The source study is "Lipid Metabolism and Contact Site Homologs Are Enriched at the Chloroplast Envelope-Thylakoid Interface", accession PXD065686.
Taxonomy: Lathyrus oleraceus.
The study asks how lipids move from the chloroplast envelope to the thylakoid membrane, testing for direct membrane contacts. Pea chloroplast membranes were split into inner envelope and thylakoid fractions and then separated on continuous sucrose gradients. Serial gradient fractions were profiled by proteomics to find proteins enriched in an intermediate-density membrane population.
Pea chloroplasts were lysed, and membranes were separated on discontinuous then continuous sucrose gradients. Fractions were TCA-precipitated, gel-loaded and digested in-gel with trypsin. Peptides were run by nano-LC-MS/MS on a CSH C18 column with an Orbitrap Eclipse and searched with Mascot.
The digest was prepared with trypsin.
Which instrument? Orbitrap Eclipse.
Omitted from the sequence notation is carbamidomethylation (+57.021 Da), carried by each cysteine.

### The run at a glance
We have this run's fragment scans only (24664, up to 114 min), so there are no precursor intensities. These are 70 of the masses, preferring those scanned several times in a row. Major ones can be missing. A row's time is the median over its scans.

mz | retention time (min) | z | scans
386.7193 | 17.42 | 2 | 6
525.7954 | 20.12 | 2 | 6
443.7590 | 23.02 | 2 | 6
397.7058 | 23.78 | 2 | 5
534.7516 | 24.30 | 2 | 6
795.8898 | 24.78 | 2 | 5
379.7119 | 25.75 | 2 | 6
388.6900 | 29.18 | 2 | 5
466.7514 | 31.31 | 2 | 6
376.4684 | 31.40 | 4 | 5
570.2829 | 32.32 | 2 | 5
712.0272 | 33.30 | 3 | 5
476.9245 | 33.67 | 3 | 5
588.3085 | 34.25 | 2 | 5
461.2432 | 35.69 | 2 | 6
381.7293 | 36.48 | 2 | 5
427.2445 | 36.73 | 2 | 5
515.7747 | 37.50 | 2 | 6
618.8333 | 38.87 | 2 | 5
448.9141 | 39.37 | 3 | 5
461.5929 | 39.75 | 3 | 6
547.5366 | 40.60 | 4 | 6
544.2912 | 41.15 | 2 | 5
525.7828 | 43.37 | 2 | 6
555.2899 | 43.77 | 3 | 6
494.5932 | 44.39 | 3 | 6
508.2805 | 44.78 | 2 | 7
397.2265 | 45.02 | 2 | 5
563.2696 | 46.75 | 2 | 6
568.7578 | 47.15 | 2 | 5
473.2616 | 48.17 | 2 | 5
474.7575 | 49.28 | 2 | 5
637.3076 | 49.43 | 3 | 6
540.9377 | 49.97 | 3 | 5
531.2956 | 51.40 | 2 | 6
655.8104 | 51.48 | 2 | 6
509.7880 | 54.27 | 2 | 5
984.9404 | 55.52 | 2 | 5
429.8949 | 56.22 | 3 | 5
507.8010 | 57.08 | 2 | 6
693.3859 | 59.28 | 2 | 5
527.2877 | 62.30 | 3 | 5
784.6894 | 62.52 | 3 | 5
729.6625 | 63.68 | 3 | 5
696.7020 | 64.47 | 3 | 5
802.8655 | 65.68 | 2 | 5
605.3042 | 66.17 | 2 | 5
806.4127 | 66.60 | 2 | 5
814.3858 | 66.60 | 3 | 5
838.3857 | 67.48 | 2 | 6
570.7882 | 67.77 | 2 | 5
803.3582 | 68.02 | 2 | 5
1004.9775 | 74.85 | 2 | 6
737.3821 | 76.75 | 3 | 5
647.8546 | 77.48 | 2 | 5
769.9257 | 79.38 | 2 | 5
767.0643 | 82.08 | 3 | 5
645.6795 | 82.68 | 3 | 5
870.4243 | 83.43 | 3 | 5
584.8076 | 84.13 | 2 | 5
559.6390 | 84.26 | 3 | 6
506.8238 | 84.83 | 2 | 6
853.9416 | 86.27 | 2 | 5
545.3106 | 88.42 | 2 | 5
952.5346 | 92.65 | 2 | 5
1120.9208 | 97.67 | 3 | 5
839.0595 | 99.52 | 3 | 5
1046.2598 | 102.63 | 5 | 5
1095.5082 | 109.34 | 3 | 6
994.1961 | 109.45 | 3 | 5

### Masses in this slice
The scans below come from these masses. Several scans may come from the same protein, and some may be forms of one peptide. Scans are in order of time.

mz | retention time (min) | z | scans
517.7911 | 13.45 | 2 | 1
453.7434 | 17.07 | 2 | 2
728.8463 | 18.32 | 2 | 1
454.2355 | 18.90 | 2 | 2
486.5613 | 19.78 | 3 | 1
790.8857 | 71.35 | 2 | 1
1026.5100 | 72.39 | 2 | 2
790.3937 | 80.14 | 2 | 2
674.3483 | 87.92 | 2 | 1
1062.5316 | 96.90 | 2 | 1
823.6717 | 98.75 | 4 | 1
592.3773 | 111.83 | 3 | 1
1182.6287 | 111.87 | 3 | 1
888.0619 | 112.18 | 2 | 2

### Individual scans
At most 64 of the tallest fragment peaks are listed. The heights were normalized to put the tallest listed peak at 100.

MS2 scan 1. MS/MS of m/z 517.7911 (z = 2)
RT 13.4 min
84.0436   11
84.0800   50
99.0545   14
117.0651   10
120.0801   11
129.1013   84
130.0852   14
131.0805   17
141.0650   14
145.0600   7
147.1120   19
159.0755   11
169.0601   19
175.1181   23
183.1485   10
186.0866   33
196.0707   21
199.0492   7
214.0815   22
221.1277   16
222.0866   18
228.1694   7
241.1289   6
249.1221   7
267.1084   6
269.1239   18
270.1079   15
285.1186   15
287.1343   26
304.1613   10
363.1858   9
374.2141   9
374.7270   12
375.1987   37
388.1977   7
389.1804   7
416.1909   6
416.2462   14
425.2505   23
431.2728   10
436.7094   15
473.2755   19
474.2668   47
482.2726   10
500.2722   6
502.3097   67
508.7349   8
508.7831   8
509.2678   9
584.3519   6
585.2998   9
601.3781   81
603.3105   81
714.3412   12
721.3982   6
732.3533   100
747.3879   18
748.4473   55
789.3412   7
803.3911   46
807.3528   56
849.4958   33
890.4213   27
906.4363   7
Suggested sequence: ANTFVAQRK
Estimated probability: 0.99
Alternatives: none found
From: malate dehydrogenase (nemdh, O81609)
Fragment assignments: 147.11: y1, 431.27: y3, 502.31: y4, 601.38: y5, 748.45: y6, 374.73: y6++, 849.50: y7, 425.25: y7++, 482.27: y8++, 186.09: b2, 287.13: b3, 129.10: y1-H2O, 130.09: y1-NH3, 584.35: y5-NH3, 416.25: y7-H2O++, 169.06: b2-NH3, 269.12: b3-H2O, 270.11: b3-NH3, 416.19: b4-H2O, 508.78: parent-H2O++, 221.13: TF-CO internal, 249.12: TF internal, 84.04: Q-NH3 immonium, 84.08: K-NH3 immonium, 120.08: F immonium

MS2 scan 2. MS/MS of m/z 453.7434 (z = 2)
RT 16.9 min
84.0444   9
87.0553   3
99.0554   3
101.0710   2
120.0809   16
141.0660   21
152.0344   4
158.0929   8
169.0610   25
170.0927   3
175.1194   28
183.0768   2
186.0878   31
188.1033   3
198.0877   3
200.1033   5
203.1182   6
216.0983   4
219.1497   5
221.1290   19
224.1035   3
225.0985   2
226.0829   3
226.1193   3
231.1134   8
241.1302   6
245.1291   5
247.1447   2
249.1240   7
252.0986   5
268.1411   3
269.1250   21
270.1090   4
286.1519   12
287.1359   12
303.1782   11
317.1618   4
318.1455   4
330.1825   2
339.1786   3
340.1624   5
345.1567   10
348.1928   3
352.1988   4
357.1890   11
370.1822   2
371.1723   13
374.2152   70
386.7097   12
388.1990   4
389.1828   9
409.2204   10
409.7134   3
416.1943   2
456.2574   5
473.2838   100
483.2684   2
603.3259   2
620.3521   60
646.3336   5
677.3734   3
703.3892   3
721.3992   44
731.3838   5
Against scan 1, this peptide measures about 128.10 Da lighter. The peaks in common include scan 1's b2 and b3. Shifted by that mass: scan 1's y3 to 303.18 (y2 here), y4 to 374.22 (y3 here), y5 to 473.28 (y4 here), y6 to 620.35 (y5 here), y7 to 721.40 (y6 here).
Suggested sequence: ANTFVAQR
Estimated probability: 0.99
Alternatives: none found
From: malate dehydrogenase (nemdh, O81609)
Fragment assignments: 175.12: y1, 303.18: y2, 374.22: y3, 473.28: y4, 620.35: y5, 721.40: y6, 186.09: b2, 287.14: b3, 286.15: y2-NH3, 357.19: y3-NH3, 456.26: y4-NH3, 603.33: y5-NH3, 703.39: y6-H2O, 352.20: y6-H2O++, 409.22: y7-H2O++, 409.71: y7-NH3++, 169.06: b2-NH3, 269.13: b3-H2O, 270.11: b3-NH3, 416.19: b4-H2O, 158.09: a2, 188.10: NT-CO internal, 198.09: NT-H2O internal, 200.10: AQ internal, 216.10: NT internal, 219.15: FV-CO internal, 221.13: TF-CO internal, 231.11: TF-H2O internal, 247.14: FV internal, 249.12: TF internal, 330.18: TFV-H2O internal, 348.19: TFV internal, 84.04: Q-NH3 immonium, 87.06: N immonium, 101.07: Q immonium, 120.08: F immonium

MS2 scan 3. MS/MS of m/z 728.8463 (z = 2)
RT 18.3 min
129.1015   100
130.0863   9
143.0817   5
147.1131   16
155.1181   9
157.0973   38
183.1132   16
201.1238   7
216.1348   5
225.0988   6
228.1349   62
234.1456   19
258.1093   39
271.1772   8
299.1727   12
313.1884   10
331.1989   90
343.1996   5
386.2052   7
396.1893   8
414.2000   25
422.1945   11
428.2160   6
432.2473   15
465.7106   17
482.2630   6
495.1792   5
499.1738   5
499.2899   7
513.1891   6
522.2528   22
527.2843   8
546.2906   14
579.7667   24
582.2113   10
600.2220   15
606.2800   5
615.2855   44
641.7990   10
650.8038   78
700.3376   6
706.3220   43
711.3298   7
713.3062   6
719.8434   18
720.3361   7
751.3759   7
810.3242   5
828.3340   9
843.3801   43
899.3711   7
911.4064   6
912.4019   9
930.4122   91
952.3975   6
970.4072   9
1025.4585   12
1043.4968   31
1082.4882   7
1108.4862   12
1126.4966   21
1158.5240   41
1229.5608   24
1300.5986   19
Suggested sequence: GVAADISHCNTPSK
Estimated probability: 0.99
Alternatives: none found
From: malate dehydrogenase (nemdh, O81609)
Fragment assignments: 147.11: y1, 234.15: y2, 331.20: y3, 432.25: y4, 546.29: y5, 706.32: y6, 843.38: y7, 422.19: y7++, 930.41: y8, 465.71: y8++, 1043.50: y9, 522.25: y9++, 1158.52: y10, 579.77: y10++, 1229.56: y11, 615.29: y11++, 1300.60: y12, 650.80: y12++, 700.34: y13++, 157.10: b2, 228.13: b3, 299.17: b4, 414.20: b5, 527.28: b6, 751.38: b8, 911.41: b9, 1025.46: b10, 1126.50: b11, 130.09: y1-NH3, 216.13: y2-H2O, 313.19: y3-H2O, 912.40: y8-H2O, 606.28: y11-H2O++, 641.80: y12-H2O++, 396.19: b5-H2O, 1108.49: b11-H2O, 129.10: a2, 271.18: a4, 386.21: a5, 499.29: a6, 719.84: parent-H2O++, 720.34: parent-NH3++, 143.08: AA internal, 183.11: IS-H2O internal, 201.12: IS internal, 225.10: SH internal, 258.11: AAD internal, 499.17: SHCN internal, 513.19: HCNT internal

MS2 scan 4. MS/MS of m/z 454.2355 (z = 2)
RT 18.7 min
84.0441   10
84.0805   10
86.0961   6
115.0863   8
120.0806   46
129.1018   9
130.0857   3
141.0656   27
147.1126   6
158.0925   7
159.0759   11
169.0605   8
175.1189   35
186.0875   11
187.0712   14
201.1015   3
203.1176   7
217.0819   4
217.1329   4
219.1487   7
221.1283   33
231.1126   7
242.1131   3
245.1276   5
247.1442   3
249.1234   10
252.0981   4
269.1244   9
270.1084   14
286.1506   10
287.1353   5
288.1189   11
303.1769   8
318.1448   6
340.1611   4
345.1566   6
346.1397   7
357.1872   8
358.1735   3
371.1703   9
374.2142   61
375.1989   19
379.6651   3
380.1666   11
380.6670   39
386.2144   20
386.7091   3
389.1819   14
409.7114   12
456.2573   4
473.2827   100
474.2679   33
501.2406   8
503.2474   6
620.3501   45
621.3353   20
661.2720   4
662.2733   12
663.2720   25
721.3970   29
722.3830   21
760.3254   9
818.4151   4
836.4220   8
Compared with scan 2, this peptide measures about 0.98 Da heavier. The peaks in common include scan 2's y1, y2, y3, y4, y5 and y6. Moved by the same mass: scan 2's b2 to 187.07, b3 to 288.12.
Suggested sequence: AN[Deamidated]TFVAQR
Estimated probability: 0.98
Alternatives: none found
From: malate dehydrogenase (nemdh, O81609)
Fragment assignments: 175.12: y1, 303.18: y2, 374.21: y3, 473.28: y4, 620.35: y5, 721.40: y6, 836.42: y7, 187.07: b2, 288.12: b3, 158.09: y1-NH3, 286.15: y2-NH3, 357.19: y3-NH3, 456.26: y4-NH3, 818.42: y7-H2O, 409.71: y7-H2O++, 169.06: b2-H2O, 270.11: b3-H2O, 159.08: a2, 217.08: N[Deamidated]T internal, 219.15: FV-CO internal, 221.13: TF-CO internal, 231.11: TF-H2O internal, 247.14: FV internal, 249.12: TF internal, 84.04: Q-NH3 immonium, 120.08: F immonium

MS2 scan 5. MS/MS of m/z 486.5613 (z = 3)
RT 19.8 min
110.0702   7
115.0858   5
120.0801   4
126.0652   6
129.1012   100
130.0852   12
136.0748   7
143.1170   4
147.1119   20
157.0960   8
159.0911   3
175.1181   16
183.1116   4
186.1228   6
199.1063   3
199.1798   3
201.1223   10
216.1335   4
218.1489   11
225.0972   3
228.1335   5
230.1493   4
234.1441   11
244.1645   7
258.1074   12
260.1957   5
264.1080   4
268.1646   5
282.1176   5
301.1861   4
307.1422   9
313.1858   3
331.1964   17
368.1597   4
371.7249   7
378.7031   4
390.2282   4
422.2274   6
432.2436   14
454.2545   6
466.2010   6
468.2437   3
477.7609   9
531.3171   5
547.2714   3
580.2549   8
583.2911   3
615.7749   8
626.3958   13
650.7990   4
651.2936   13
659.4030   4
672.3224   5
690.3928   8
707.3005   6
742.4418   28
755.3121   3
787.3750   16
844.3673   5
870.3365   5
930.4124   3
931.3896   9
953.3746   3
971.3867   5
Against scan 3, the neutral mass is about 0.98 Da heavier. Recurring here: that scan's b2, b3, y1, y2, y3 and y4. Shifted by that mass, divided by the ion's charge: scan 3's y5 to 547.27, y6 to 707.30, y7 to 844.37, y8 to 931.39, y8++ to 466.20.
Suggested sequence: GVAADISHCN[Deamidated]TPSK
Estimated probability: 0.99
Alternatives: none found
From: malate dehydrogenase (nemdh, O81609)
Fragment assignments: 147.11: y1, 234.14: y2, 331.20: y3, 432.24: y4, 547.27: y5, 707.30: y6, 844.37: y7, 931.39: y8, 466.20: y8++, 580.25: y10++, 615.77: y11++, 651.29: y12++, 157.10: b2, 228.13: b3, 130.09: y1-NH3, 216.13: y2-H2O, 313.19: y3-H2O, 129.10: a2, 183.11: IS-H2O internal, 199.11: TP internal, 201.12: IS internal, 225.10: SH internal, 258.11: AAD internal, 110.07: H immonium

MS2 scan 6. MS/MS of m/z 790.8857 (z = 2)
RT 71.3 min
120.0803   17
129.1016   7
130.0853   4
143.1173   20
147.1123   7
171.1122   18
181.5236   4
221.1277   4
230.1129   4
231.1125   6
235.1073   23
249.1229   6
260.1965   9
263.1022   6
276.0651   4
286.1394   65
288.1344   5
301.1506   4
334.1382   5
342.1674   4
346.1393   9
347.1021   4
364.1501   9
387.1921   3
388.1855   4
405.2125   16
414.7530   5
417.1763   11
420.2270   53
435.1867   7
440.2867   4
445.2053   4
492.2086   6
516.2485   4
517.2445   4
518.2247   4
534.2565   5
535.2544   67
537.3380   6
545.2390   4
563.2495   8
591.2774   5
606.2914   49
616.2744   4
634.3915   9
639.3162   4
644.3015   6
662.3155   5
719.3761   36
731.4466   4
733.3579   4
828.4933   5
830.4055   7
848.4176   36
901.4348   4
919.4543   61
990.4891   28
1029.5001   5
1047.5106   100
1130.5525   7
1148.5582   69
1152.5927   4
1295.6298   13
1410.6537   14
Suggested sequence: VADFTGAAELAN[Deamidated]CLK
Estimated probability: 0.99
Alternatives: none found
From: malate dehydrogenase (nemdh, O81609)
Fragment assignments: 147.11: y1, 260.20: y2, 420.23: y3, 535.25: y4, 606.29: y5, 719.38: y6, 848.42: y7, 919.45: y8, 990.49: y9, 1047.51: y10, 1148.56: y11, 1295.63: y12, 1410.65: y13, 171.11: b2, 286.14: b3, 534.26: b5, 591.28: b6, 662.32: b7, 733.36: b8, 129.10: y1-H2O, 130.09: y1-NH3, 517.24: y4-H2O, 518.22: y4-NH3, 830.41: y7-H2O, 1029.50: y10-H2O, 1130.55: y11-H2O, 639.32: y12-H2O++, 516.25: b5-H2O, 644.30: b7-H2O, 143.12: a2, 221.13: FT-CO internal, 230.11: TGA internal, 231.11: FT-H2O internal, 235.11: DF-CO internal, 249.12: FT internal, 263.10: DF internal, 276.07: N[Deamidated]C internal, 301.15: TGAA internal, 334.14: ADF internal, 346.14: DFT-H2O internal, 347.10: AN[Deamidated]C internal, 364.15: DFT internal, 435.19: ADFT internal, 120.08: F immonium

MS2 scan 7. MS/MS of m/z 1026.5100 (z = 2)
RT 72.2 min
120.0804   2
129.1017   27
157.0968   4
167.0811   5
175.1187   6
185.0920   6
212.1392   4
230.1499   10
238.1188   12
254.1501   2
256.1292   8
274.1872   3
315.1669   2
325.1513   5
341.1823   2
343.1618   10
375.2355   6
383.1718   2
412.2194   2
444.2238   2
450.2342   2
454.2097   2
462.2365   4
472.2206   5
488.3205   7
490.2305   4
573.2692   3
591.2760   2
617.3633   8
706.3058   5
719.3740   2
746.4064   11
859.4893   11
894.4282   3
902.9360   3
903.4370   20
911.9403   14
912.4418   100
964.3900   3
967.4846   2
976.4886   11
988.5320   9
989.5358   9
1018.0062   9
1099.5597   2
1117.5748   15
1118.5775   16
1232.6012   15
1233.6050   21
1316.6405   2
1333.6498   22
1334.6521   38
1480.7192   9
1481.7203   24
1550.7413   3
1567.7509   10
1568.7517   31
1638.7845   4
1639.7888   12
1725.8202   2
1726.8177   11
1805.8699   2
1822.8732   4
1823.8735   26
Suggested sequence: TKPSASFTDEEIEELTVR
Estimated probability: 0.99
Alternatives: none found
From: malate dehydrogenase (nemdh, O81609)
Fragment assignments: 175.12: y1, 274.19: y2, 375.24: y3, 488.32: y4, 617.36: y5, 746.41: y6, 859.49: y7, 988.53: y8, 1117.57: y9, 1232.60: y10, 1333.65: y11, 1480.72: y12, 1567.75: y13, 1638.78: y14, 1725.82: y15, 1822.87: y16, 911.94: y16++, 230.15: b2, 719.37: b7, 1099.56: y9-H2O, 902.94: y16-H2O++, 212.14: b2-H2O, 1018.01: parent-NH3++, 238.12: PSA-H2O internal, 256.13: PSA internal, 343.16: PSAS internal, 490.23: PSASF internal, 591.28: PSASFT internal, 120.08: F immonium, 989.54: y8 M+1, 1118.58: y9 M+1, 1233.61: y10 M+1

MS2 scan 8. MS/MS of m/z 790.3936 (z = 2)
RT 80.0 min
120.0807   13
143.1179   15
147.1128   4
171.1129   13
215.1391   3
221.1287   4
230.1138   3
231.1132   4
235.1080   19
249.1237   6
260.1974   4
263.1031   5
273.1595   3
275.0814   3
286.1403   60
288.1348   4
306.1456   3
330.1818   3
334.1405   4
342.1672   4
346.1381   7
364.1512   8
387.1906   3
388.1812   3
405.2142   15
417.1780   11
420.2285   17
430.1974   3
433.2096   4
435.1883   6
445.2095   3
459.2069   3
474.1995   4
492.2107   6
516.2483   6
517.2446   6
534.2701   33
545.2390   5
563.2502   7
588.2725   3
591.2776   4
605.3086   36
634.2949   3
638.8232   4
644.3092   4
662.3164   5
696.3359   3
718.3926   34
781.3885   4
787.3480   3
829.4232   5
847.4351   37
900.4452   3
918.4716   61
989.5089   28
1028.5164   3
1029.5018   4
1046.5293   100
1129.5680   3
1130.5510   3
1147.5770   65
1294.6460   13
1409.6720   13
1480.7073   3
Compared with scan 6, the neutral mass is about 0.98 Da lighter. The peaks in common include scan 6's b2, b3, b6, b7, y1, y2 and y3. Shifted by that mass: that scan's y4 to 534.27, y5 to 605.31, y6 to 718.39, y7 to 847.44, y8 to 918.47.
Suggested sequence: VADFTGAAELANCLK
Estimated probability: 0.99
Alternatives: none found
From: malate dehydrogenase (nemdh, O81609)
Fragment assignments: 147.11: y1, 260.20: y2, 420.23: y3, 534.27: y4, 605.31: y5, 718.39: y6, 847.44: y7, 918.47: y8, 989.51: y9, 1147.58: y11, 1294.65: y12, 1409.67: y13, 1480.71: y14, 171.11: b2, 286.14: b3, 433.21: b4, 591.28: b6, 662.32: b7, 517.24: y4-NH3, 829.42: y7-H2O, 1029.50: y10-NH3, 1129.57: y11-H2O, 1130.55: y11-NH3, 638.82: y12-H2O++, 696.34: y13-H2O++, 516.25: b5-H2O, 644.31: b7-H2O, 143.12: a2, 405.21: a4, 781.39: parent-H2O++, 221.13: FT-CO internal, 230.11: TGA internal, 231.11: FT-H2O internal, 235.11: DF-CO internal, 249.12: FT internal, 263.10: DF internal, 275.08: NC internal, 288.13: FTG-H2O internal, 306.15: FTG internal, 334.14: ADF internal, 346.14: DFT-H2O internal, 364.15: DFT internal, 435.19: ADFT internal, 120.08: F immonium

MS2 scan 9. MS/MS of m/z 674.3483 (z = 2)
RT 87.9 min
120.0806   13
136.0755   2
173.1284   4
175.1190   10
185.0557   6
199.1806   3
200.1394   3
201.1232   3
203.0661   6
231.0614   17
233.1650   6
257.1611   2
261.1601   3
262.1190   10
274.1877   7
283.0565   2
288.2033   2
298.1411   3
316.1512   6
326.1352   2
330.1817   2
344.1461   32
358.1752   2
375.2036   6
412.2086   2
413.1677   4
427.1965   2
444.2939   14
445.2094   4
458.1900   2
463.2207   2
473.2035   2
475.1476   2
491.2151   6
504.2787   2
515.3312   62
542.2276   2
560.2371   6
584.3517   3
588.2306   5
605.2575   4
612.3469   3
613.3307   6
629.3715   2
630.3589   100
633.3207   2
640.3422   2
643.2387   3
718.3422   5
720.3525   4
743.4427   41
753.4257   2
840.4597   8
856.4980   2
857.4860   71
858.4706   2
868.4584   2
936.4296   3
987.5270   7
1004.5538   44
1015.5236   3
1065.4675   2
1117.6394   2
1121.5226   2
Suggested sequence: DDLFNIN[Deamidated]AGIVR
Estimated probability: 0.99
Alternatives: none found
From: malate dehydrogenase (nemdh, O81609)
Fragment assignments: 175.12: y1, 274.19: y2, 444.29: y4, 515.33: y5, 630.36: y6, 743.44: y7, 857.49: y8, 1004.55: y9, 1117.64: y10, 231.06: b2, 344.15: b3, 491.22: b4, 605.26: b5, 718.34: b6, 257.16: y2-NH3, 613.33: y6-NH3, 840.46: y8-NH3, 987.53: y9-NH3, 326.14: b3-H2O, 473.20: b4-H2O, 588.23: b5-NH3, 203.07: a2, 316.15: a3, 463.22: a4, 233.17: LF-CO internal, 261.16: LF internal, 262.12: FN internal, 375.20: LFN internal, 120.08: F immonium

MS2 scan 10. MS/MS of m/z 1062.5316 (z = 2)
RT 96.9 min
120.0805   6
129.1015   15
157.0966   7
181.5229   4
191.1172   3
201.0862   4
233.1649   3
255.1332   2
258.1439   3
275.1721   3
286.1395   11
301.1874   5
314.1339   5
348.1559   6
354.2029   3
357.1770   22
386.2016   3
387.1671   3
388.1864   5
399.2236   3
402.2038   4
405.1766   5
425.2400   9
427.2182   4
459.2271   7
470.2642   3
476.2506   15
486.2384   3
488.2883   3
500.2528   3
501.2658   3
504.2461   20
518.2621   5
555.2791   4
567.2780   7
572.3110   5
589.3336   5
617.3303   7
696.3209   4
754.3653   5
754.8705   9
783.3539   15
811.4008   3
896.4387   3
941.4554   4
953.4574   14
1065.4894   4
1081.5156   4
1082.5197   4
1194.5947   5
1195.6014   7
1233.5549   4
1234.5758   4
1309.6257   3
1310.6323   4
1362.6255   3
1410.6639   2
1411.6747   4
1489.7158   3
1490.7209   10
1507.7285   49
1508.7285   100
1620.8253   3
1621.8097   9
Suggested sequence: GVEAFIPTDLQGLSEYEQK
Estimated probability: 0.99
Alternatives: none found
From: malate dehydrogenase (nemdh, O81609)
Fragment assignments: 275.17: y2, 567.28: y4, 696.32: y5, 783.35: y6, 896.44: y7, 953.46: y8, 1081.52: y9, 1194.59: y10, 1309.63: y11, 1410.66: y12, 1507.73: y13, 754.37: y13++, 1620.83: y14, 157.10: b2, 286.14: b3, 357.18: b4, 504.25: b5, 617.33: b6, 386.20: y3-H2O, 1489.72: y13-H2O, 486.24: b5-H2O, 129.10: a2, 258.14: a3, 476.25: a5, 589.33: a6, 201.09: EA internal, 314.13: PTD internal, 348.16: EAF internal, 427.22: IPTD internal, 555.28: PTDLQ internal, 120.08: F immonium, 1082.52: y9 M+1, 1195.60: y10 M+1, 1310.63: y11 M+1, 1411.67: y12 M+1

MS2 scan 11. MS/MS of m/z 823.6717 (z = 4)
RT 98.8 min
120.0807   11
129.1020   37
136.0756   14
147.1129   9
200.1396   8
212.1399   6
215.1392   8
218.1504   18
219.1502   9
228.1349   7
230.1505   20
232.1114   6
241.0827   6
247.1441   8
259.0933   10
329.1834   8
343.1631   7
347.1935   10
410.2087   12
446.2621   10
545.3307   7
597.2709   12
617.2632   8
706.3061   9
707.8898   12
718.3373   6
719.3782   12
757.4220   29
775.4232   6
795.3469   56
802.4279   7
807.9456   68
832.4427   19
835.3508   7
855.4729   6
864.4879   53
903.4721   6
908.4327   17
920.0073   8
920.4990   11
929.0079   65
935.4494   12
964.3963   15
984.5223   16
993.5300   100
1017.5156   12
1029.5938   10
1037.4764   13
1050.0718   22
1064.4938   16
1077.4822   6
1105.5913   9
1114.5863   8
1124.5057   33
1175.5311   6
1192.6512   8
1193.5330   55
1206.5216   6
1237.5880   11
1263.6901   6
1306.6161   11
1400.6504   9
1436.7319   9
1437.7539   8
Suggested sequence: TKPSASFTDEEIEELTVRIQNAGTEVVEAK
Estimated probability: 0.99
Alternatives: none found
From: malate dehydrogenase (nemdh, O81609)
Fragment assignments: 147.11: y1, 218.15: y2, 347.19: y3, 446.26: y4, 545.33: y5, 775.42: y7, 832.44: y8, 903.47: y9, 1017.52: y10, 707.89: y13++, 757.42: y14++, 807.95: y15++, 864.49: y16++, 929.01: y17++, 993.53: y18++, 1050.07: y19++, 1114.59: y20++, 230.15: b2, 719.38: b7, 935.45: b9, 1064.49: b10, 1193.53: b11, 597.27: b11++, 1306.62: b12, 718.34: b13++, 129.10: y1-H2O, 200.14: y2-H2O, 329.18: y3-H2O, 920.01: y17-H2O++, 920.50: y17-NH3++, 984.52: y18-H2O++, 1105.59: y20-H2O++, 212.14: b2-H2O, 1175.53: b11-H2O, 215.14: LT internal, 241.08: EE-H2O internal, 259.09: EE internal, 343.16: PSAS internal, 120.08: F immonium

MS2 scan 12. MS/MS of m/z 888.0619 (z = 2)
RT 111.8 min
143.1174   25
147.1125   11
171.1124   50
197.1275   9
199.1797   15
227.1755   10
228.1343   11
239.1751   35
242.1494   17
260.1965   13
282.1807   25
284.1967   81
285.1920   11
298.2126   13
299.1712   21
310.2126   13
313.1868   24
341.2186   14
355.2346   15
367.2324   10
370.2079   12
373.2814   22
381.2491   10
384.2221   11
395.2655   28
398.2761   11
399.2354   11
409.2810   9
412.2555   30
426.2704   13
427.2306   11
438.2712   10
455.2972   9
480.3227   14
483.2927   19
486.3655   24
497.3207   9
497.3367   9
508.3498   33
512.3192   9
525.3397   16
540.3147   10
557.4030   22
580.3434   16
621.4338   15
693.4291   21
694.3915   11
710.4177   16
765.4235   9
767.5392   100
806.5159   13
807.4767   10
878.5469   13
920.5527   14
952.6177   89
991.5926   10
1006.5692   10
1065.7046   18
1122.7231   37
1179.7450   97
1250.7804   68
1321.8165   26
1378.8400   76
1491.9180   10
Suggested sequence: VALLGAAGGIGQPLALLIK
Estimated probability: 0.99
Alternatives: none found
From: malate dehydrogenase (nemdh, O81609)
Fragment assignments: 147.11: y1, 260.20: y2, 373.28: y3, 486.37: y4, 557.40: y5, 767.54: y7, 952.62: y9, 1065.70: y10, 1122.72: y11, 1179.75: y12, 1250.78: y13, 1321.82: y14, 1378.84: y15, 1491.92: y16, 171.11: b2, 284.20: b3, 525.34: b6, 710.42: b9, 143.12: a2, 199.18: LL-CO internal, 227.18: LL internal, 228.13: GGI internal, 242.15: LGA internal, 282.18: PLA internal, 298.21: ALL internal, 299.17: IGQ internal, 313.19: LGAA internal, 355.23: ALLG internal, 395.27: PLAL internal, 508.35: PLALL internal, 621.43: PLALLI internal

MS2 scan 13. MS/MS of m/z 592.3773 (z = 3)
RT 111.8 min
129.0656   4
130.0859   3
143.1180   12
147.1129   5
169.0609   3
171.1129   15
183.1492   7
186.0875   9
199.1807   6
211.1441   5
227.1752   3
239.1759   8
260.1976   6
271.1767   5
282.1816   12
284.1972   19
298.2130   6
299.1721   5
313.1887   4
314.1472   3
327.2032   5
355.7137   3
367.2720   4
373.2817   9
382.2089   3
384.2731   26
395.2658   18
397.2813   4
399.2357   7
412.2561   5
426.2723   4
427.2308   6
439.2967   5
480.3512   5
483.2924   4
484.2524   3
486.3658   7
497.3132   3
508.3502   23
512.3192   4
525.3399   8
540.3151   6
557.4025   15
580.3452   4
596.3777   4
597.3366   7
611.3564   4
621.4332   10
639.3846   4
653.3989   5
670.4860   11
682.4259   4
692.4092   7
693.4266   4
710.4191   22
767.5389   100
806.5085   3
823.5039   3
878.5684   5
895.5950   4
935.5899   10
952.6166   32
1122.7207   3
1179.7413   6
Same neutral mass as scan 12, at another charge and at about the same time. Recurring here: that scan's y2, y3, y4, y5, y7, y9, y11 and y12.
Suggested sequence: VALLGAAGGIGQPLALLIK
Estimated probability: 0.99
Alternatives: none found
From: malate dehydrogenase (nemdh, O81609)
Fragment assignments: 147.11: y1, 260.20: y2, 373.28: y3, 486.37: y4, 557.40: y5, 670.49: y6, 767.54: y7, 384.27: y7++, 895.60: y8, 952.62: y9, 1122.72: y11, 1179.74: y12, 171.11: b2, 284.20: b3, 397.28: b4, 525.34: b6, 596.38: b7, 653.40: b8, 710.42: b9, 823.50: b10, 130.09: y1-NH3, 878.57: y8-NH3, 935.59: y9-NH3, 692.41: b9-H2O, 143.12: a2, 682.43: a9, 129.07: GA internal, 183.15: PL-CO internal, 186.09: GQ internal, 199.18: LL-CO internal, 211.14: PL internal, 227.18: LL internal, 282.18: PLA internal, 298.21: ALL internal, 299.17: IGQ internal, 313.19: LGAA internal, 395.27: PLAL internal, 508.35: PLALL internal, 621.43: PLALLI internal

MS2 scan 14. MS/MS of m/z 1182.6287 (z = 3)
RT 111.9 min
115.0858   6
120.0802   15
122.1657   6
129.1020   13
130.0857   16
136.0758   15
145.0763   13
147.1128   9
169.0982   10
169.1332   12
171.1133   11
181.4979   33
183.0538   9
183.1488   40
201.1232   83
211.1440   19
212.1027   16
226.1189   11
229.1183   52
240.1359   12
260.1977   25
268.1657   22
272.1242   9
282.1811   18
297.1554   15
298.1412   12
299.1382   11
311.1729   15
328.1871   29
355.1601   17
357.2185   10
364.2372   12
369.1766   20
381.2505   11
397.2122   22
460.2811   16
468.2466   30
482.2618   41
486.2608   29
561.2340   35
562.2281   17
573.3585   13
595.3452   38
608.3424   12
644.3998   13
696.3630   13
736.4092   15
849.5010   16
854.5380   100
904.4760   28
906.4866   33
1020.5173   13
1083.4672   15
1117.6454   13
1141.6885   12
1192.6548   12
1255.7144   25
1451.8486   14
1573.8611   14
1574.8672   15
Suggested sequence: DLVSAVADNCPGAFIHIISNPVNSTVPIAAEILK
Estimated probability: 0.90
Alternatives: none found
From: malate dehydrogenase (nemdh, O81609)
Fragment assignments: 147.11: y1, 260.20: y2, 573.36: y5, 644.40: y6, 854.54: y8, 1141.69: y11, 1255.71: y12, 1451.85: y14, 229.12: b2, 328.19: b3, 486.26: b5, 129.10: y1-H2O, 130.09: y1-NH3, 397.21: b4-H2O, 468.25: b5-H2O, 201.12: a2, 226.12: PGA internal, 272.12: AAE internal, 282.18: PIA internal, 311.17: NPV internal, 364.24: IHI internal, 381.25: VPIA internal, 482.26: PIAAE internal, 595.35: PIAAEI internal, 120.08: F immonium

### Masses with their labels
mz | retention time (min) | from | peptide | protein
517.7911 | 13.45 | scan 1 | ANTFVAQRK | nemdh
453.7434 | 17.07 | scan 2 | ANTFVAQR | nemdh
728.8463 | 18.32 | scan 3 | GVAADISHCNTPSK | nemdh
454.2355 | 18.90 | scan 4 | AN[Deamidated]TFVAQR | nemdh
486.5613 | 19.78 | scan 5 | GVAADISHCN[Deamidated]TPSK | nemdh
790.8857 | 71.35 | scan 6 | VADFTGAAELAN[Deamidated]CLK | nemdh
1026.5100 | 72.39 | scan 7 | TKPSASFTDEEIEELTVR | nemdh
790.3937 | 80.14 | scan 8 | VADFTGAAELANCLK | nemdh
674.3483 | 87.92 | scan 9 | DDLFNIN[Deamidated]AGIVR | nemdh
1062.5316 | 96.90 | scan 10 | GVEAFIPTDLQGLSEYEQK | nemdh
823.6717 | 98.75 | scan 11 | TKPSASFTDEEIEELTVRIQNAGTEVVEAK | nemdh
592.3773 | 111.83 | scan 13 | VALLGAAGGIGQPLALLIK | nemdh
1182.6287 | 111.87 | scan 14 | DLVSAVADNCPGAFIHIISNPVNSTVPIAAEILK | nemdh
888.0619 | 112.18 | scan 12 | VALLGAAGGIGQPLALLIK | nemdh

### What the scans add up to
- Scans 1, 2, 3, 4, 5, 6, 7, 8, 9, 10, 11, 12, 13 and 14: 10 peptides of malate dehydrogenase (nemdh, O81609). These scans cover residues 82-100, 118-146, 166-211, 232-240, 267-296 and 353-371 of its 398 residues.